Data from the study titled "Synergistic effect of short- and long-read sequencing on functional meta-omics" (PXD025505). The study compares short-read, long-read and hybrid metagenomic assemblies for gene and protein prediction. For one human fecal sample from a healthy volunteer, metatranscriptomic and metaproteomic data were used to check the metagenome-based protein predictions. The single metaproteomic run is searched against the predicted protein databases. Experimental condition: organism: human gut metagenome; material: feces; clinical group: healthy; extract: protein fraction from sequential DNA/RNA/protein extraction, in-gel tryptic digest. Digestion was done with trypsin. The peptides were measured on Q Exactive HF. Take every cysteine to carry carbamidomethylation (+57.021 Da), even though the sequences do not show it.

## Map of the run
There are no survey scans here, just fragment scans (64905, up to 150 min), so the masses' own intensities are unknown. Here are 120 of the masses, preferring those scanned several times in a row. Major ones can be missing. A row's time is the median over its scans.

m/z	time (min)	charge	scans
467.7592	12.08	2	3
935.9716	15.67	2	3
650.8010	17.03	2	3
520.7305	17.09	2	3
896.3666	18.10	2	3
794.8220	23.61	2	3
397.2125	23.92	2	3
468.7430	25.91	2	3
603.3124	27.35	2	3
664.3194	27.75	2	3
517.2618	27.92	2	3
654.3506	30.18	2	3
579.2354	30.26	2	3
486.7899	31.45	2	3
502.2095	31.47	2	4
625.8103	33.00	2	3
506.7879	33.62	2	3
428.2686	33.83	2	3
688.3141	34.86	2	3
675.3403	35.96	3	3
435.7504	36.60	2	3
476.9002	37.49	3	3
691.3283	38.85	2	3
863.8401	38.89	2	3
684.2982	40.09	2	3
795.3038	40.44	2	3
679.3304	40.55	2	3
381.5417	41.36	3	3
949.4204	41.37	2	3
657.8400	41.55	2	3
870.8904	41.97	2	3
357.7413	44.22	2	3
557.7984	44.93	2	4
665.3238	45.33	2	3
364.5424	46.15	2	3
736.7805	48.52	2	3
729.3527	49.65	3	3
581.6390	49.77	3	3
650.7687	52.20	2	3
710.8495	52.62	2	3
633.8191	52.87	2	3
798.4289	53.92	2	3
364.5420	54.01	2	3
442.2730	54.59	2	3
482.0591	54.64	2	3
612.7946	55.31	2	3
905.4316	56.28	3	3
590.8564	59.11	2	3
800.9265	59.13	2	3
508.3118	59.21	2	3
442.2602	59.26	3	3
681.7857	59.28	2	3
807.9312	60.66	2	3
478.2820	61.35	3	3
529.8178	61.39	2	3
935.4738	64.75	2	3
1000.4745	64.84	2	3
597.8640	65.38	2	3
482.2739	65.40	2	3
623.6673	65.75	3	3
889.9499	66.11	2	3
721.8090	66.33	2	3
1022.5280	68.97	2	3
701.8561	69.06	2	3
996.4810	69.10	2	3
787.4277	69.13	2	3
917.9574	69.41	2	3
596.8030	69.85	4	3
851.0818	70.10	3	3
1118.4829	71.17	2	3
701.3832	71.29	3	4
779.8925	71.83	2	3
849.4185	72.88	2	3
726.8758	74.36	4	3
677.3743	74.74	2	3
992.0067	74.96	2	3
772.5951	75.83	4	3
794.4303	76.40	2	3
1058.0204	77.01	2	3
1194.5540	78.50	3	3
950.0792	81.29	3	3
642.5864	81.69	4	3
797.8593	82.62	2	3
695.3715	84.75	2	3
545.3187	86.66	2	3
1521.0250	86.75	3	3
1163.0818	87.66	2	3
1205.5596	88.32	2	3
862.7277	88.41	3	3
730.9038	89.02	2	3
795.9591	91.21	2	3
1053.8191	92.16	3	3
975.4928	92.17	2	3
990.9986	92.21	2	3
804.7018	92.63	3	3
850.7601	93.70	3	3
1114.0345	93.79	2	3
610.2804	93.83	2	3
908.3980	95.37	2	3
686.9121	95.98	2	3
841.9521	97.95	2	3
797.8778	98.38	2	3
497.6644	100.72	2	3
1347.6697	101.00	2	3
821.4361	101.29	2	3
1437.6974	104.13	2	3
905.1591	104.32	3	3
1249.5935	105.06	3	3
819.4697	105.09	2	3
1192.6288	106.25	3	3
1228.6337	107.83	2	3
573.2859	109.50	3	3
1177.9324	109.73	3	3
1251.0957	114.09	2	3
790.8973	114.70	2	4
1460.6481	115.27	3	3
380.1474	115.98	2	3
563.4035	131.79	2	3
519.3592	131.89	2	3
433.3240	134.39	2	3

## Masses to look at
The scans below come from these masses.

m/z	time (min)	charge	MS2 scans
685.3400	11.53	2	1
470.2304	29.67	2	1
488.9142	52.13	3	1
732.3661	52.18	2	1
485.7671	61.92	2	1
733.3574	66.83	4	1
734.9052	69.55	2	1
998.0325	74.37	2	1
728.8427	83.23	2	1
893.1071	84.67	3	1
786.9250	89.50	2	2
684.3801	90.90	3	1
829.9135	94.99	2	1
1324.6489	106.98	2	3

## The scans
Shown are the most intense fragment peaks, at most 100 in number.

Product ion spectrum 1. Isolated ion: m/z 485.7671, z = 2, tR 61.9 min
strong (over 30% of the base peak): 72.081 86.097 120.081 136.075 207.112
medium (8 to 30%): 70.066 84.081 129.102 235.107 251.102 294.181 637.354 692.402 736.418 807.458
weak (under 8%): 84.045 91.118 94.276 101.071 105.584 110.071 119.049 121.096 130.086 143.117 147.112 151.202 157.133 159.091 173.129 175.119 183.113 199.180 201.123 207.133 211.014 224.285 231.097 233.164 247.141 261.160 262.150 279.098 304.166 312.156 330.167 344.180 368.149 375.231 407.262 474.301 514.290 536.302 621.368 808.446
Best candidate: YAVTELFK [99%]
Ions assigned: 147.112 [y1 +K]; 294.181 [y2 +F]; 407.262 [y3 +L]; 536.302 [y4 +E]; 637.354 [y5 +T]; 736.418 [y6 +V]; 807.458 [y7 +A]; 235.107 [b2 +YA]; 129.102 [y1-H2O]; 130.086 [y1-NH3]; 207.112 [a2]; 173.129 [internal-VT-CO]; 183.113 [internal-VT-H2O]; 201.123 [internal-VT]; 231.097 [internal-TE]; 233.164 [internal-LF-CO]; 261.160 [internal-LF]; 312.156 [internal-VTE-H2O]; 330.167 [internal-VTE]; 344.180 [internal-TEL]; 72.081 [immonium V]; 84.045 [immonium E-H2O]; 84.081 [immonium K-NH3]; 86.097 [immonium L/I]; 120.081 [immonium F]; 136.075 [immonium Y]

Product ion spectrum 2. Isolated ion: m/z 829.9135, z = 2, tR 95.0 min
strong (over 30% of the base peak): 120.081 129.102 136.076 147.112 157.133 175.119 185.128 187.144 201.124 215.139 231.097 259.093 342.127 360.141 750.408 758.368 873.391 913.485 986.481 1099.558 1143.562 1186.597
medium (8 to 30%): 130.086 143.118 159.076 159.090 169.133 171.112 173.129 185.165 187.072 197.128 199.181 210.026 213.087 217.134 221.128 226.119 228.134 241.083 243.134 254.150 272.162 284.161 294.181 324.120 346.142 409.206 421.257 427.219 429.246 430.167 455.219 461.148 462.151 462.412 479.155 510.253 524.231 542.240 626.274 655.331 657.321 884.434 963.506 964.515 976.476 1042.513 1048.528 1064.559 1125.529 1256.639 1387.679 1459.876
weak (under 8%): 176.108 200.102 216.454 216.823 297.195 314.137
Best candidate: EETISLIDTFSEFK [99%]
Ions assigned: 147.112 [y1 +K]; 294.181 [y2 +F]; 510.253 [y4 +SE]; 657.321 [y5 +F]; 758.368 [y6 +T]; 873.391 [y7 +D]; 986.481 [y8 +I]; 1099.558 [y9 +L]; 1186.597 [y10 +S]; 259.093 [b2 +EE]; 360.141 [b3 +T]; 129.102 [y1-H2O]; 130.086 [y1-NH3]; 241.083 [b2-H2O]; 342.127 [b3-H2O]; 455.219 [b4-H2O]; 542.240 [b5-H2O]; 655.331 [b6-H2O]; 231.097 [a2]; 173.129 [internal-IS-CO]; 187.144 [internal-TI-CO]; 197.128 [internal-TI-H2O]; 201.124 [internal-IS]; 215.139 [internal-TI]; 120.081 [immonium F]

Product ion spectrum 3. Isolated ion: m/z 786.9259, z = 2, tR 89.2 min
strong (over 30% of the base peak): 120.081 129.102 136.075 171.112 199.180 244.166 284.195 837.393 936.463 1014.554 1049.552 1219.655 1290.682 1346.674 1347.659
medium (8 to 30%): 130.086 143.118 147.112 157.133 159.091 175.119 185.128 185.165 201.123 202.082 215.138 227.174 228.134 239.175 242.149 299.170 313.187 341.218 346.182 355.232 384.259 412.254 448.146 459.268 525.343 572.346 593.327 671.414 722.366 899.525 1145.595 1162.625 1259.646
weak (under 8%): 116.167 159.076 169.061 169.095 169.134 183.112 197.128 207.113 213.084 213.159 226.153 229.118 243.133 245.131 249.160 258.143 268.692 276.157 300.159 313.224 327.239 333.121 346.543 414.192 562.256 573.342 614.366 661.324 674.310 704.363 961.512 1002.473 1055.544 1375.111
Best candidate: LISNMDIDVILGGGR [99%]
Ions assigned: 175.119 [y1 +R]; 346.182 [y4 +GGG]; 459.268 [y5 +L]; 572.346 [y6 +I]; 671.414 [y7 +V]; 899.525 [y9 +ID]; 1014.554 [y10 +D]; 1145.595 [y11 +M]; 1259.646 [y12 +N]; 1346.674 [y13 +S]; 227.174 [b2 +LI]; 674.310 [b6]; 199.180 [a2]; 228.134 [internal-LGG]; 284.195 [internal-ILG]; 333.121 [internal-SNM]; 341.218 [internal-ILGG]; 448.146 [internal-SNMD]

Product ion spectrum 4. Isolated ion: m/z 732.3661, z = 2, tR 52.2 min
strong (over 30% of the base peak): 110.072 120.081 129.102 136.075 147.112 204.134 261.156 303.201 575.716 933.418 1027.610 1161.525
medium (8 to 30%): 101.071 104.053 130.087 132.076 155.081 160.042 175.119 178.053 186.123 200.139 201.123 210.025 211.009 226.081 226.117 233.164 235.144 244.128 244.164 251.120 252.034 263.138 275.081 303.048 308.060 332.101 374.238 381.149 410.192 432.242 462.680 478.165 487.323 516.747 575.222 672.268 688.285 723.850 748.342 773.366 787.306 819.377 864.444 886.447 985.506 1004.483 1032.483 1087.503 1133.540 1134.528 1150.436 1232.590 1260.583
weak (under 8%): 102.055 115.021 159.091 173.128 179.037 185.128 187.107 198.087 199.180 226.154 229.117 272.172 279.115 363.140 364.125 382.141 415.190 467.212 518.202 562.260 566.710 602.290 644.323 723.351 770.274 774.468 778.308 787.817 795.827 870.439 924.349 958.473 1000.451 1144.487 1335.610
Best candidate: REEFWANVEVGK [99%]
Ions assigned: 147.112 [y1 +K]; 204.134 [y2 +G]; 303.201 [y3 +V]; 432.242 [y4 +E]; 415.190 [b3 +REE]; 562.260 [b4 +F]; 748.342 [b5 +W]; 819.377 [b6 +A]; 410.192 [b6++]; 933.418 [b7 +N]; 467.212 [b7++]; 1032.483 [b8 +V]; 516.747 [b8++]; 1161.525 [b9 +E]; 129.102 [y1-H2O]; 130.087 [y1-NH3]; 186.123 [y2-H2O]; 187.107 [y2-NH3]; 1133.540 [a9]; 723.850 [precursor-NH3++]; 102.055 [immonium E]; 120.081 [immonium F]; 159.091 [immonium W]

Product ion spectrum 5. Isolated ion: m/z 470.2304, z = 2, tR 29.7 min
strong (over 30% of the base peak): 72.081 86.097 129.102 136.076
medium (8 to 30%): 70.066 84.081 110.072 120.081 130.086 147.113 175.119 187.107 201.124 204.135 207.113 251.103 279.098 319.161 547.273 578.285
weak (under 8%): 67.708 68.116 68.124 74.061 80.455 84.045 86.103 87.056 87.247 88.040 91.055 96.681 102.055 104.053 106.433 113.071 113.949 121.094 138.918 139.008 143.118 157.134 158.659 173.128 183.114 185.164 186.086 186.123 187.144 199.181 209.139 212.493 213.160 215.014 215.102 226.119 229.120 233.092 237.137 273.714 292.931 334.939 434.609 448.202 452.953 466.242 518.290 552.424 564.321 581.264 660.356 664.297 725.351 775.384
Best candidate: YDIVEDGK with an M+1 precursor [99%]
Ions assigned: 147.113 [y1 +K]; 204.135 [y2 +G]; 319.161 [y3 +D]; 448.202 [y4 +E]; 547.273 [y5 +V]; 660.356 [y6 +I]; 775.384 [y7 +D]; 279.098 [b2 +YD]; 129.102 [y1-H2O]; 130.086 [y1-NH3]; 186.123 [y2-H2O]; 187.107 [y2-NH3]; 251.103 [a2]; 185.164 [internal-IV-CO]; 201.124 [internal-DI-CO]; 213.160 [internal-IV]; 229.120 [internal-DI]; 72.081 [immonium V]; 84.045 [immonium E-H2O]; 84.081 [immonium K-NH3]; 86.097 [immonium L/I]; 88.040 [immonium D]; 102.055 [immonium E]; 136.076 [immonium Y]

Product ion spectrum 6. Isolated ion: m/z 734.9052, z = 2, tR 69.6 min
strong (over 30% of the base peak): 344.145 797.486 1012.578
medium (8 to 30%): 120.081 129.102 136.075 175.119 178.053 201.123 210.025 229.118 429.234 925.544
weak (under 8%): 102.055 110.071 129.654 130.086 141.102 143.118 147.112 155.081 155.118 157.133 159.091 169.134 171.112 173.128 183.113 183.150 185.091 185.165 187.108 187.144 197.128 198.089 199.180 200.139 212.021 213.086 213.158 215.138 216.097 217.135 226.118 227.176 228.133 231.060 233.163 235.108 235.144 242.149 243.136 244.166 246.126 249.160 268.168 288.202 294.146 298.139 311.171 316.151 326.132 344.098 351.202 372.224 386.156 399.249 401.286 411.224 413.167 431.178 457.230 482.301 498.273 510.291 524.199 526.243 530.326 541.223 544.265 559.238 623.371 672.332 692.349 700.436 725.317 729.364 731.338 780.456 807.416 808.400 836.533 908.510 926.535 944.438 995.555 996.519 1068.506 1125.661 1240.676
Best candidate: LDDISQPGIELIR [99%]
Ions assigned: 175.119 [y1 +R]; 288.202 [y2 +I]; 401.286 [y3 +L]; 530.326 [y4 +E]; 700.436 [y6 +GI]; 797.486 [y7 +P]; 399.249 [y7++]; 925.544 [y8 +Q]; 1012.578 [y9 +S]; 1125.661 [y10 +I]; 1240.676 [y11 +D]; 229.118 [b2 +LD]; 344.145 [b3 +D]; 457.230 [b4 +I]; 544.265 [b5 +S]; 780.456 [y7-NH3]; 908.510 [y8-NH3]; 995.555 [y9-NH3]; 326.132 [b3-H2O]; 201.123 [a2]; 316.151 [a3]; 429.234 [a4]; 143.118 [internal-GI-CO]; 155.081 [internal-PG]; 171.112 [internal-GI]; 198.089 [internal-SQ-H2O]; 199.180 [internal-LI-CO]; 215.138 [internal-IE-CO]; 216.097 [internal-SQ]; 226.118 [internal-QP]; 227.176 [internal-LI]; 231.060 [internal-DD]; 243.136 [internal-IE]; 431.178 [internal-DDIS]; 510.291 [internal-PGIEL]; 623.371 [internal-PGIELI]; 102.055 [immonium E]

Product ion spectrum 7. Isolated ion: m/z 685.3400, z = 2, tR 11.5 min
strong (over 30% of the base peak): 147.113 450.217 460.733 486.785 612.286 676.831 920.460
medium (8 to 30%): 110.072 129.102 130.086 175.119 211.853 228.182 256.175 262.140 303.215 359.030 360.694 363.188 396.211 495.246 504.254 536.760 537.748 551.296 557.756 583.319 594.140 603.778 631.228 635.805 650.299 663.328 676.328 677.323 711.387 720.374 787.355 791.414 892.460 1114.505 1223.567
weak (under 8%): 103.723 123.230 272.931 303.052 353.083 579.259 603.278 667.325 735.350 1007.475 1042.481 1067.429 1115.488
Best candidate: RVPTEHAESTDK [99%]
Ions assigned: 147.113 [y1 +K]; 262.140 [y2 +D]; 363.188 [y3 +T]; 450.217 [y4 +S]; 579.259 [y5 +E]; 650.299 [y6 +A]; 787.355 [y7 +H]; 1114.505 [y10 +PTE]; 557.756 [y10++]; 256.175 [b2 +RV]; 583.319 [b5 +PTE]; 720.374 [b6 +H]; 360.694 [b6++]; 791.414 [b7 +A]; 396.211 [b7++]; 920.460 [b8 +E]; 460.733 [b8++]; 1007.475 [b9 +S]; 504.254 [b9++]; 1223.567 [b11 +TD]; 612.286 [b11++]; 129.102 [y1-H2O]; 130.086 [y1-NH3]; 495.246 [b9-H2O++]; 603.278 [b11-H2O++]; 603.778 [b11-NH3++]; 228.182 [a2]; 892.460 [a8]; 676.328 [precursor-H2O++]; 676.831 [precursor-NH3++]; 110.072 [immonium H]

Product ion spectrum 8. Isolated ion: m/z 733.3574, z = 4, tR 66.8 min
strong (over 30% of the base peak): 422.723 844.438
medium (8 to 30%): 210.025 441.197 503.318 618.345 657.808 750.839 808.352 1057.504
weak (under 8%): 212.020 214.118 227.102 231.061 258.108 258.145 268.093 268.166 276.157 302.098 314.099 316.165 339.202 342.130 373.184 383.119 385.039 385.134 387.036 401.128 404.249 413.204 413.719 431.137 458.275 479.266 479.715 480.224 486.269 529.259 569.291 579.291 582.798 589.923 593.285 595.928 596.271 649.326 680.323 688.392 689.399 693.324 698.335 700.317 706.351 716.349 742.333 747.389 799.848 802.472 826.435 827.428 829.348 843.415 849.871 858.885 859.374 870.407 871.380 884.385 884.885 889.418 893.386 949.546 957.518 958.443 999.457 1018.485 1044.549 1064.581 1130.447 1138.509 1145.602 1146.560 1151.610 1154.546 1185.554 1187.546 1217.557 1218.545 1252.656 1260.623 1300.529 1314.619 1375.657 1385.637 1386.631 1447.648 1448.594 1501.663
Best candidate: GLPAFGIYGHDVQEADDTSIPEDVKEK [99%]
Ions assigned: 276.157 [y2 +EK]; 404.249 [y3 +K]; 503.318 [y4 +V]; 618.345 [y5 +D]; 747.389 [y6 +E]; 844.438 [y7 +P]; 422.723 [y7++]; 957.518 [y8 +I]; 479.266 [y8++]; 1044.549 [y9 +S]; 1145.602 [y10 +T]; 1260.623 [y11 +D]; 1375.657 [y12 +D]; 268.166 [b3 +GLP]; 339.202 [b4 +A]; 486.269 [b5 +F]; 258.145 [y2-H2O]; 826.435 [y7-H2O]; 413.719 [y7-H2O++]; 1185.554 [y21-H2O++]; 884.885 [b17-NH3++]; 458.275 [a5]; 227.102 [internal-PE]; 231.061 [internal-DD]; 258.108 [internal-QE]; 302.098 [internal-ADD]; 316.165 [internal-PAF]; 342.130 [internal-PED]; 373.184 [internal-PAFG]; 431.137 [internal-EADD]; 441.197 [internal-PEDV]; 569.291 [internal-PEDVK]; 698.335 [internal-PEDVKE]

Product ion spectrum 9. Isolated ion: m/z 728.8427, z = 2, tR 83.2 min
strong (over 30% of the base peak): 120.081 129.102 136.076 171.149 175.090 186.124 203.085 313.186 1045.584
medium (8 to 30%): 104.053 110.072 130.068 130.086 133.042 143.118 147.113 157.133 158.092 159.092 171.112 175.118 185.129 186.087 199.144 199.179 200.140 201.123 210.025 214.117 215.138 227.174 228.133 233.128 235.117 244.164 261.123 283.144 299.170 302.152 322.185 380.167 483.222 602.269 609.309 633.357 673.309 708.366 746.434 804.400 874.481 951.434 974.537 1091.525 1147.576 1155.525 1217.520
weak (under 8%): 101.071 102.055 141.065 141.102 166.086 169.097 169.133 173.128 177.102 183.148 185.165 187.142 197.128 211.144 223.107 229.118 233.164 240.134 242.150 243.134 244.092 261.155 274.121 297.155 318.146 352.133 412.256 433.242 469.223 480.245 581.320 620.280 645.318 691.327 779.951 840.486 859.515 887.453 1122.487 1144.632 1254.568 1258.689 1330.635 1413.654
Best candidate: MAVGFM(ox)LAHPYGF [99%]
Ions assigned: 166.086 [y1 +F]; 223.107 [y2 +G]; 483.222 [y4 +PY]; 620.280 [y5 +H]; 804.400 [y7 +LA]; 951.434 [y8 +M(ox)]; 1155.525 [y10 +GF]; 203.085 [b2 +MA]; 302.152 [b3 +V]; 1091.525 [y10-CH4SO]; 175.090 [a2]; 228.133 [internal-AVG]; 318.146 [internal-PYG]; 322.185 [internal-LAH]; 352.133 [internal-GFM(ox)]; 469.223 [internal-M(ox)LAH]; 104.053 [immonium M]; 110.072 [immonium H]; 120.081 [immonium F]; 136.076 [immonium Y]

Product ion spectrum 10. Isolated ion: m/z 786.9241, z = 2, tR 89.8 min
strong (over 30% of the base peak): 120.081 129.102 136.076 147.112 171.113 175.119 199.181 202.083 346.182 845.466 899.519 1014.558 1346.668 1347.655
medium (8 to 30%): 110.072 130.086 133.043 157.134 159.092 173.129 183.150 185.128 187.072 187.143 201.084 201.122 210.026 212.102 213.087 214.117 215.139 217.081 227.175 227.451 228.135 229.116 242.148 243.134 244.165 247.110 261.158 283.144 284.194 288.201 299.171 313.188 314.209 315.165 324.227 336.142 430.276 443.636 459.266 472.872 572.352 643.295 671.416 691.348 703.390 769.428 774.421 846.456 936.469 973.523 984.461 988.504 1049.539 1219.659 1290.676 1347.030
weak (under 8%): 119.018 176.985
The same precursor as scan 3. The peaks in common include scan 3's y1, y4, y5, y6, y7, y9, y10 and y13.
Best candidate: LISNMDIDVILGGGR [99%]
Ions assigned: 175.119 [y1 +R]; 346.182 [y4 +GGG]; 459.266 [y5 +L]; 572.352 [y6 +I]; 671.416 [y7 +V]; 899.519 [y9 +ID]; 1014.558 [y10 +D]; 1346.668 [y13 +SNM]; 227.175 [b2 +LI]; 314.209 [b3 +S]; 769.428 [y8-NH3]; 984.461 [b9-NH3]; 199.181 [a2]; 228.135 [internal-LGG]; 284.194 [internal-ILG]; 315.165 [internal-ISN]

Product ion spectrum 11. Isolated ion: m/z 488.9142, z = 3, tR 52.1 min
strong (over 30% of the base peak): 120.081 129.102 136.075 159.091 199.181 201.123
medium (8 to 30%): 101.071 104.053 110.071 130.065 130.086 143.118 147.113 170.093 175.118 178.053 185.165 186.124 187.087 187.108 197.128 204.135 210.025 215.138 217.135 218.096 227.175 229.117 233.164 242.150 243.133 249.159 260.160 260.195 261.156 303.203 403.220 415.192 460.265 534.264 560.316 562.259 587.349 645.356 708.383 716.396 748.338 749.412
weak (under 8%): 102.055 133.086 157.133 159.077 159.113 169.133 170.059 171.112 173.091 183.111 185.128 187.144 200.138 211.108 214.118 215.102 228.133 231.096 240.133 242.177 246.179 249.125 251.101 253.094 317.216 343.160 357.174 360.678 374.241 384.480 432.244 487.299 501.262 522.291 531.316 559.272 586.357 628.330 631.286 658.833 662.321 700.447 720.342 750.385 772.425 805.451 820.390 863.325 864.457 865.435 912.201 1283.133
Best candidate: REEFWANVEVGK with an M+1 precursor [99%]
Ions assigned: 147.113 [y1 +K]; 204.135 [y2 +G]; 303.203 [y3 +V]; 432.244 [y4 +E]; 531.316 [y5 +V]; 645.356 [y6 +N]; 716.396 [y7 +A]; 415.192 [b3 +REE]; 562.259 [b4 +F]; 748.338 [b5 +W]; 129.102 [y1-H2O]; 130.086 [y1-NH3]; 186.124 [y2-H2O]; 187.108 [y2-NH3]; 628.330 [y6-NH3]; 534.264 [a4]; 720.342 [a5]; 343.160 [internal-NVE]; 102.055 [immonium E]; 120.081 [immonium F]; 159.091 [immonium W]

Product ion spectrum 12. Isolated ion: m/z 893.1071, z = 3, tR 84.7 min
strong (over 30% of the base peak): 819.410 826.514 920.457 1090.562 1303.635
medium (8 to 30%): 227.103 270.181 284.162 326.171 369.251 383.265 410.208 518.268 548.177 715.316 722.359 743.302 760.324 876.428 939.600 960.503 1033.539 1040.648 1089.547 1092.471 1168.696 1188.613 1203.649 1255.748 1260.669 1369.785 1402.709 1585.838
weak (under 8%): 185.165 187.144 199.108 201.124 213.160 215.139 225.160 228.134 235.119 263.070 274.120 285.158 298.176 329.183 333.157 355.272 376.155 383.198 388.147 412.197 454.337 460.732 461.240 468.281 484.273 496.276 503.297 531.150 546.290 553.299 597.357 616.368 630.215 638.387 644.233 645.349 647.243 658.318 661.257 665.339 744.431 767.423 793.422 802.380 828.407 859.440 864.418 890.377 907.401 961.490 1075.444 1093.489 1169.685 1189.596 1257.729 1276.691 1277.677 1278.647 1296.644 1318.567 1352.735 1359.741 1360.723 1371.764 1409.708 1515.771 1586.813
Best candidate: ICSDNAVFGQPEVGLGITPGFGGTQR [99%]
Ions assigned: 461.240 [y4]; 518.268 [y5 +G]; 665.339 [y6 +F]; 722.359 [y7 +G]; 819.410 [y8 +P]; 410.208 [y8++]; 920.457 [y9 +T]; 460.732 [y9++]; 1033.539 [y10 +I]; 1090.562 [y11 +G]; 1203.649 [y12 +L]; 1260.669 [y13 +G]; 1359.741 [y14 +V]; 1585.838 [y16 +PE]; 793.422 [y16++]; 274.120 [b2 +IC]; 661.257 [b6]; 760.324 [b7 +V]; 907.401 [b8 +F]; 1092.471 [b10 +GQ]; 1318.567 [b12 +PE]; 802.380 [y8-NH3]; 644.233 [b6-NH3]; 743.302 [b7-NH3]; 890.377 [b8-NH3]; 1075.444 [b10-NH3]; 333.157 [a3]; 187.144 [internal-IT-CO]; 199.108 [internal-TP]; 215.139 [internal-IT]; 227.103 [internal-PE]; 228.134 [internal-GLG]; 285.158 [internal-NAV]; 326.171 [internal-PEV]; 388.147 [internal-SDNA]; 496.276 [internal-PEVGL]; 553.299 [internal-PEVGLG]
Likely interfering peptide: IGVLVDVETDVVNDAVK [z=2] - 270.181 [b3]; 383.265 [b4]; 546.290 [y5]; 597.357 [b6]; 960.503 [y9]; 1089.547 [y10]; 1188.613 [y11]; 1303.635 [y12]; 1402.709 [y13]

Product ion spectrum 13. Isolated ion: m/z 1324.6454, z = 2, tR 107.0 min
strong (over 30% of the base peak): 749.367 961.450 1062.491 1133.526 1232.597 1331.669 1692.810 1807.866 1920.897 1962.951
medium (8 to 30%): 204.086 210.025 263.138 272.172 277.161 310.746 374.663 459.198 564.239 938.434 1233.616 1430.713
Best candidate: IQNEGWLDFDVVVATPDMMGVVGR [90%]
Ions assigned: 749.367 [y7]; 961.450 [y9 +PD]; 1062.491 [y10 +T]; 1133.526 [y11 +A]; 1232.597 [y12 +V]; 1331.669 [y13 +V]; 1430.713 [y14 +V]; 1692.810 [y16 +FD]; 1807.866 [y17 +D]; 1920.897 [y18 +L]; 938.434 [b8-H2O]

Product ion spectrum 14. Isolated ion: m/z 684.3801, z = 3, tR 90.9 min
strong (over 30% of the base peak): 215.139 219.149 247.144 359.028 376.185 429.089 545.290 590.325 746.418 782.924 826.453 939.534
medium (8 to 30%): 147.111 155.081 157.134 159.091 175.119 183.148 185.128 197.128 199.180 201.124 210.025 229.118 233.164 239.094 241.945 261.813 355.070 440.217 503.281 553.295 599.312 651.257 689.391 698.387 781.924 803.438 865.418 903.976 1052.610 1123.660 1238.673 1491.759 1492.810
Best candidate: FVELAPGVDALLHVSQISR [99%]
Ions assigned: 175.119 [y1 +R]; 590.325 [y5]; 689.391 [y6 +V]; 826.453 [y7 +H]; 939.534 [y8 +L]; 1052.610 [y9 +L]; 1123.660 [y10 +A]; 1238.673 [y11 +D]; 746.418 [y14++ +PGV]; 781.924 [y15++ +A]; 247.144 [b2 +FV]; 376.185 [b3 +E]; 219.149 [a2]; 155.081 [internal-PG]; 157.134 [internal-LA-CO]; 185.128 [internal-LA]; 201.124 [internal-IS]; 229.118 [internal-VE]; 553.295 [internal-PGVDAL]

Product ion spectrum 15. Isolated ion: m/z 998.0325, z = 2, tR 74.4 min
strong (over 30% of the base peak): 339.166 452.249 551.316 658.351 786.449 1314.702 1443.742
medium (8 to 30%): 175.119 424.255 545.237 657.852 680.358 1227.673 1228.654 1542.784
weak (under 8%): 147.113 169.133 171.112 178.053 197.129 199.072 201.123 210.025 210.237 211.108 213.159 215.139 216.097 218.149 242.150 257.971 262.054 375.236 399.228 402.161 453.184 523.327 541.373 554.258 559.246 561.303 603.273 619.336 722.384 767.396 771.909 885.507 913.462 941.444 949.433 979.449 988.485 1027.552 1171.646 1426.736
Best candidate: not identified

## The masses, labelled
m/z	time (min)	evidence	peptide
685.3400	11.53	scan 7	RVPTEHAESTDK
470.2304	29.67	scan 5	YDIVEDGK with an M+1 precursor
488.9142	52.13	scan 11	REEFWANVEVGK with an M+1 precursor
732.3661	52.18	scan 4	REEFWANVEVGK
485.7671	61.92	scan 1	YAVTELFK
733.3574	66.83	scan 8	GLPAFGIYGHDVQEADDTSIPEDVKEK
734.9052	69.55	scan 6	LDDISQPGIELIR
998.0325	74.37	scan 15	unassigned
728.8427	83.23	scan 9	MAVGFM(ox)LAHPYGF
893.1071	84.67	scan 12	ICSDNAVFGQPEVGLGITPGFGGTQR
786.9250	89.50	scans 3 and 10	LISNMDIDVILGGGR
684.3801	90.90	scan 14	FVELAPGVDALLHVSQISR
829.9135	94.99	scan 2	EETISLIDTFSEFK
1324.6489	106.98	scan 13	IQNEGWLDFDVVVATPDMMGVVGR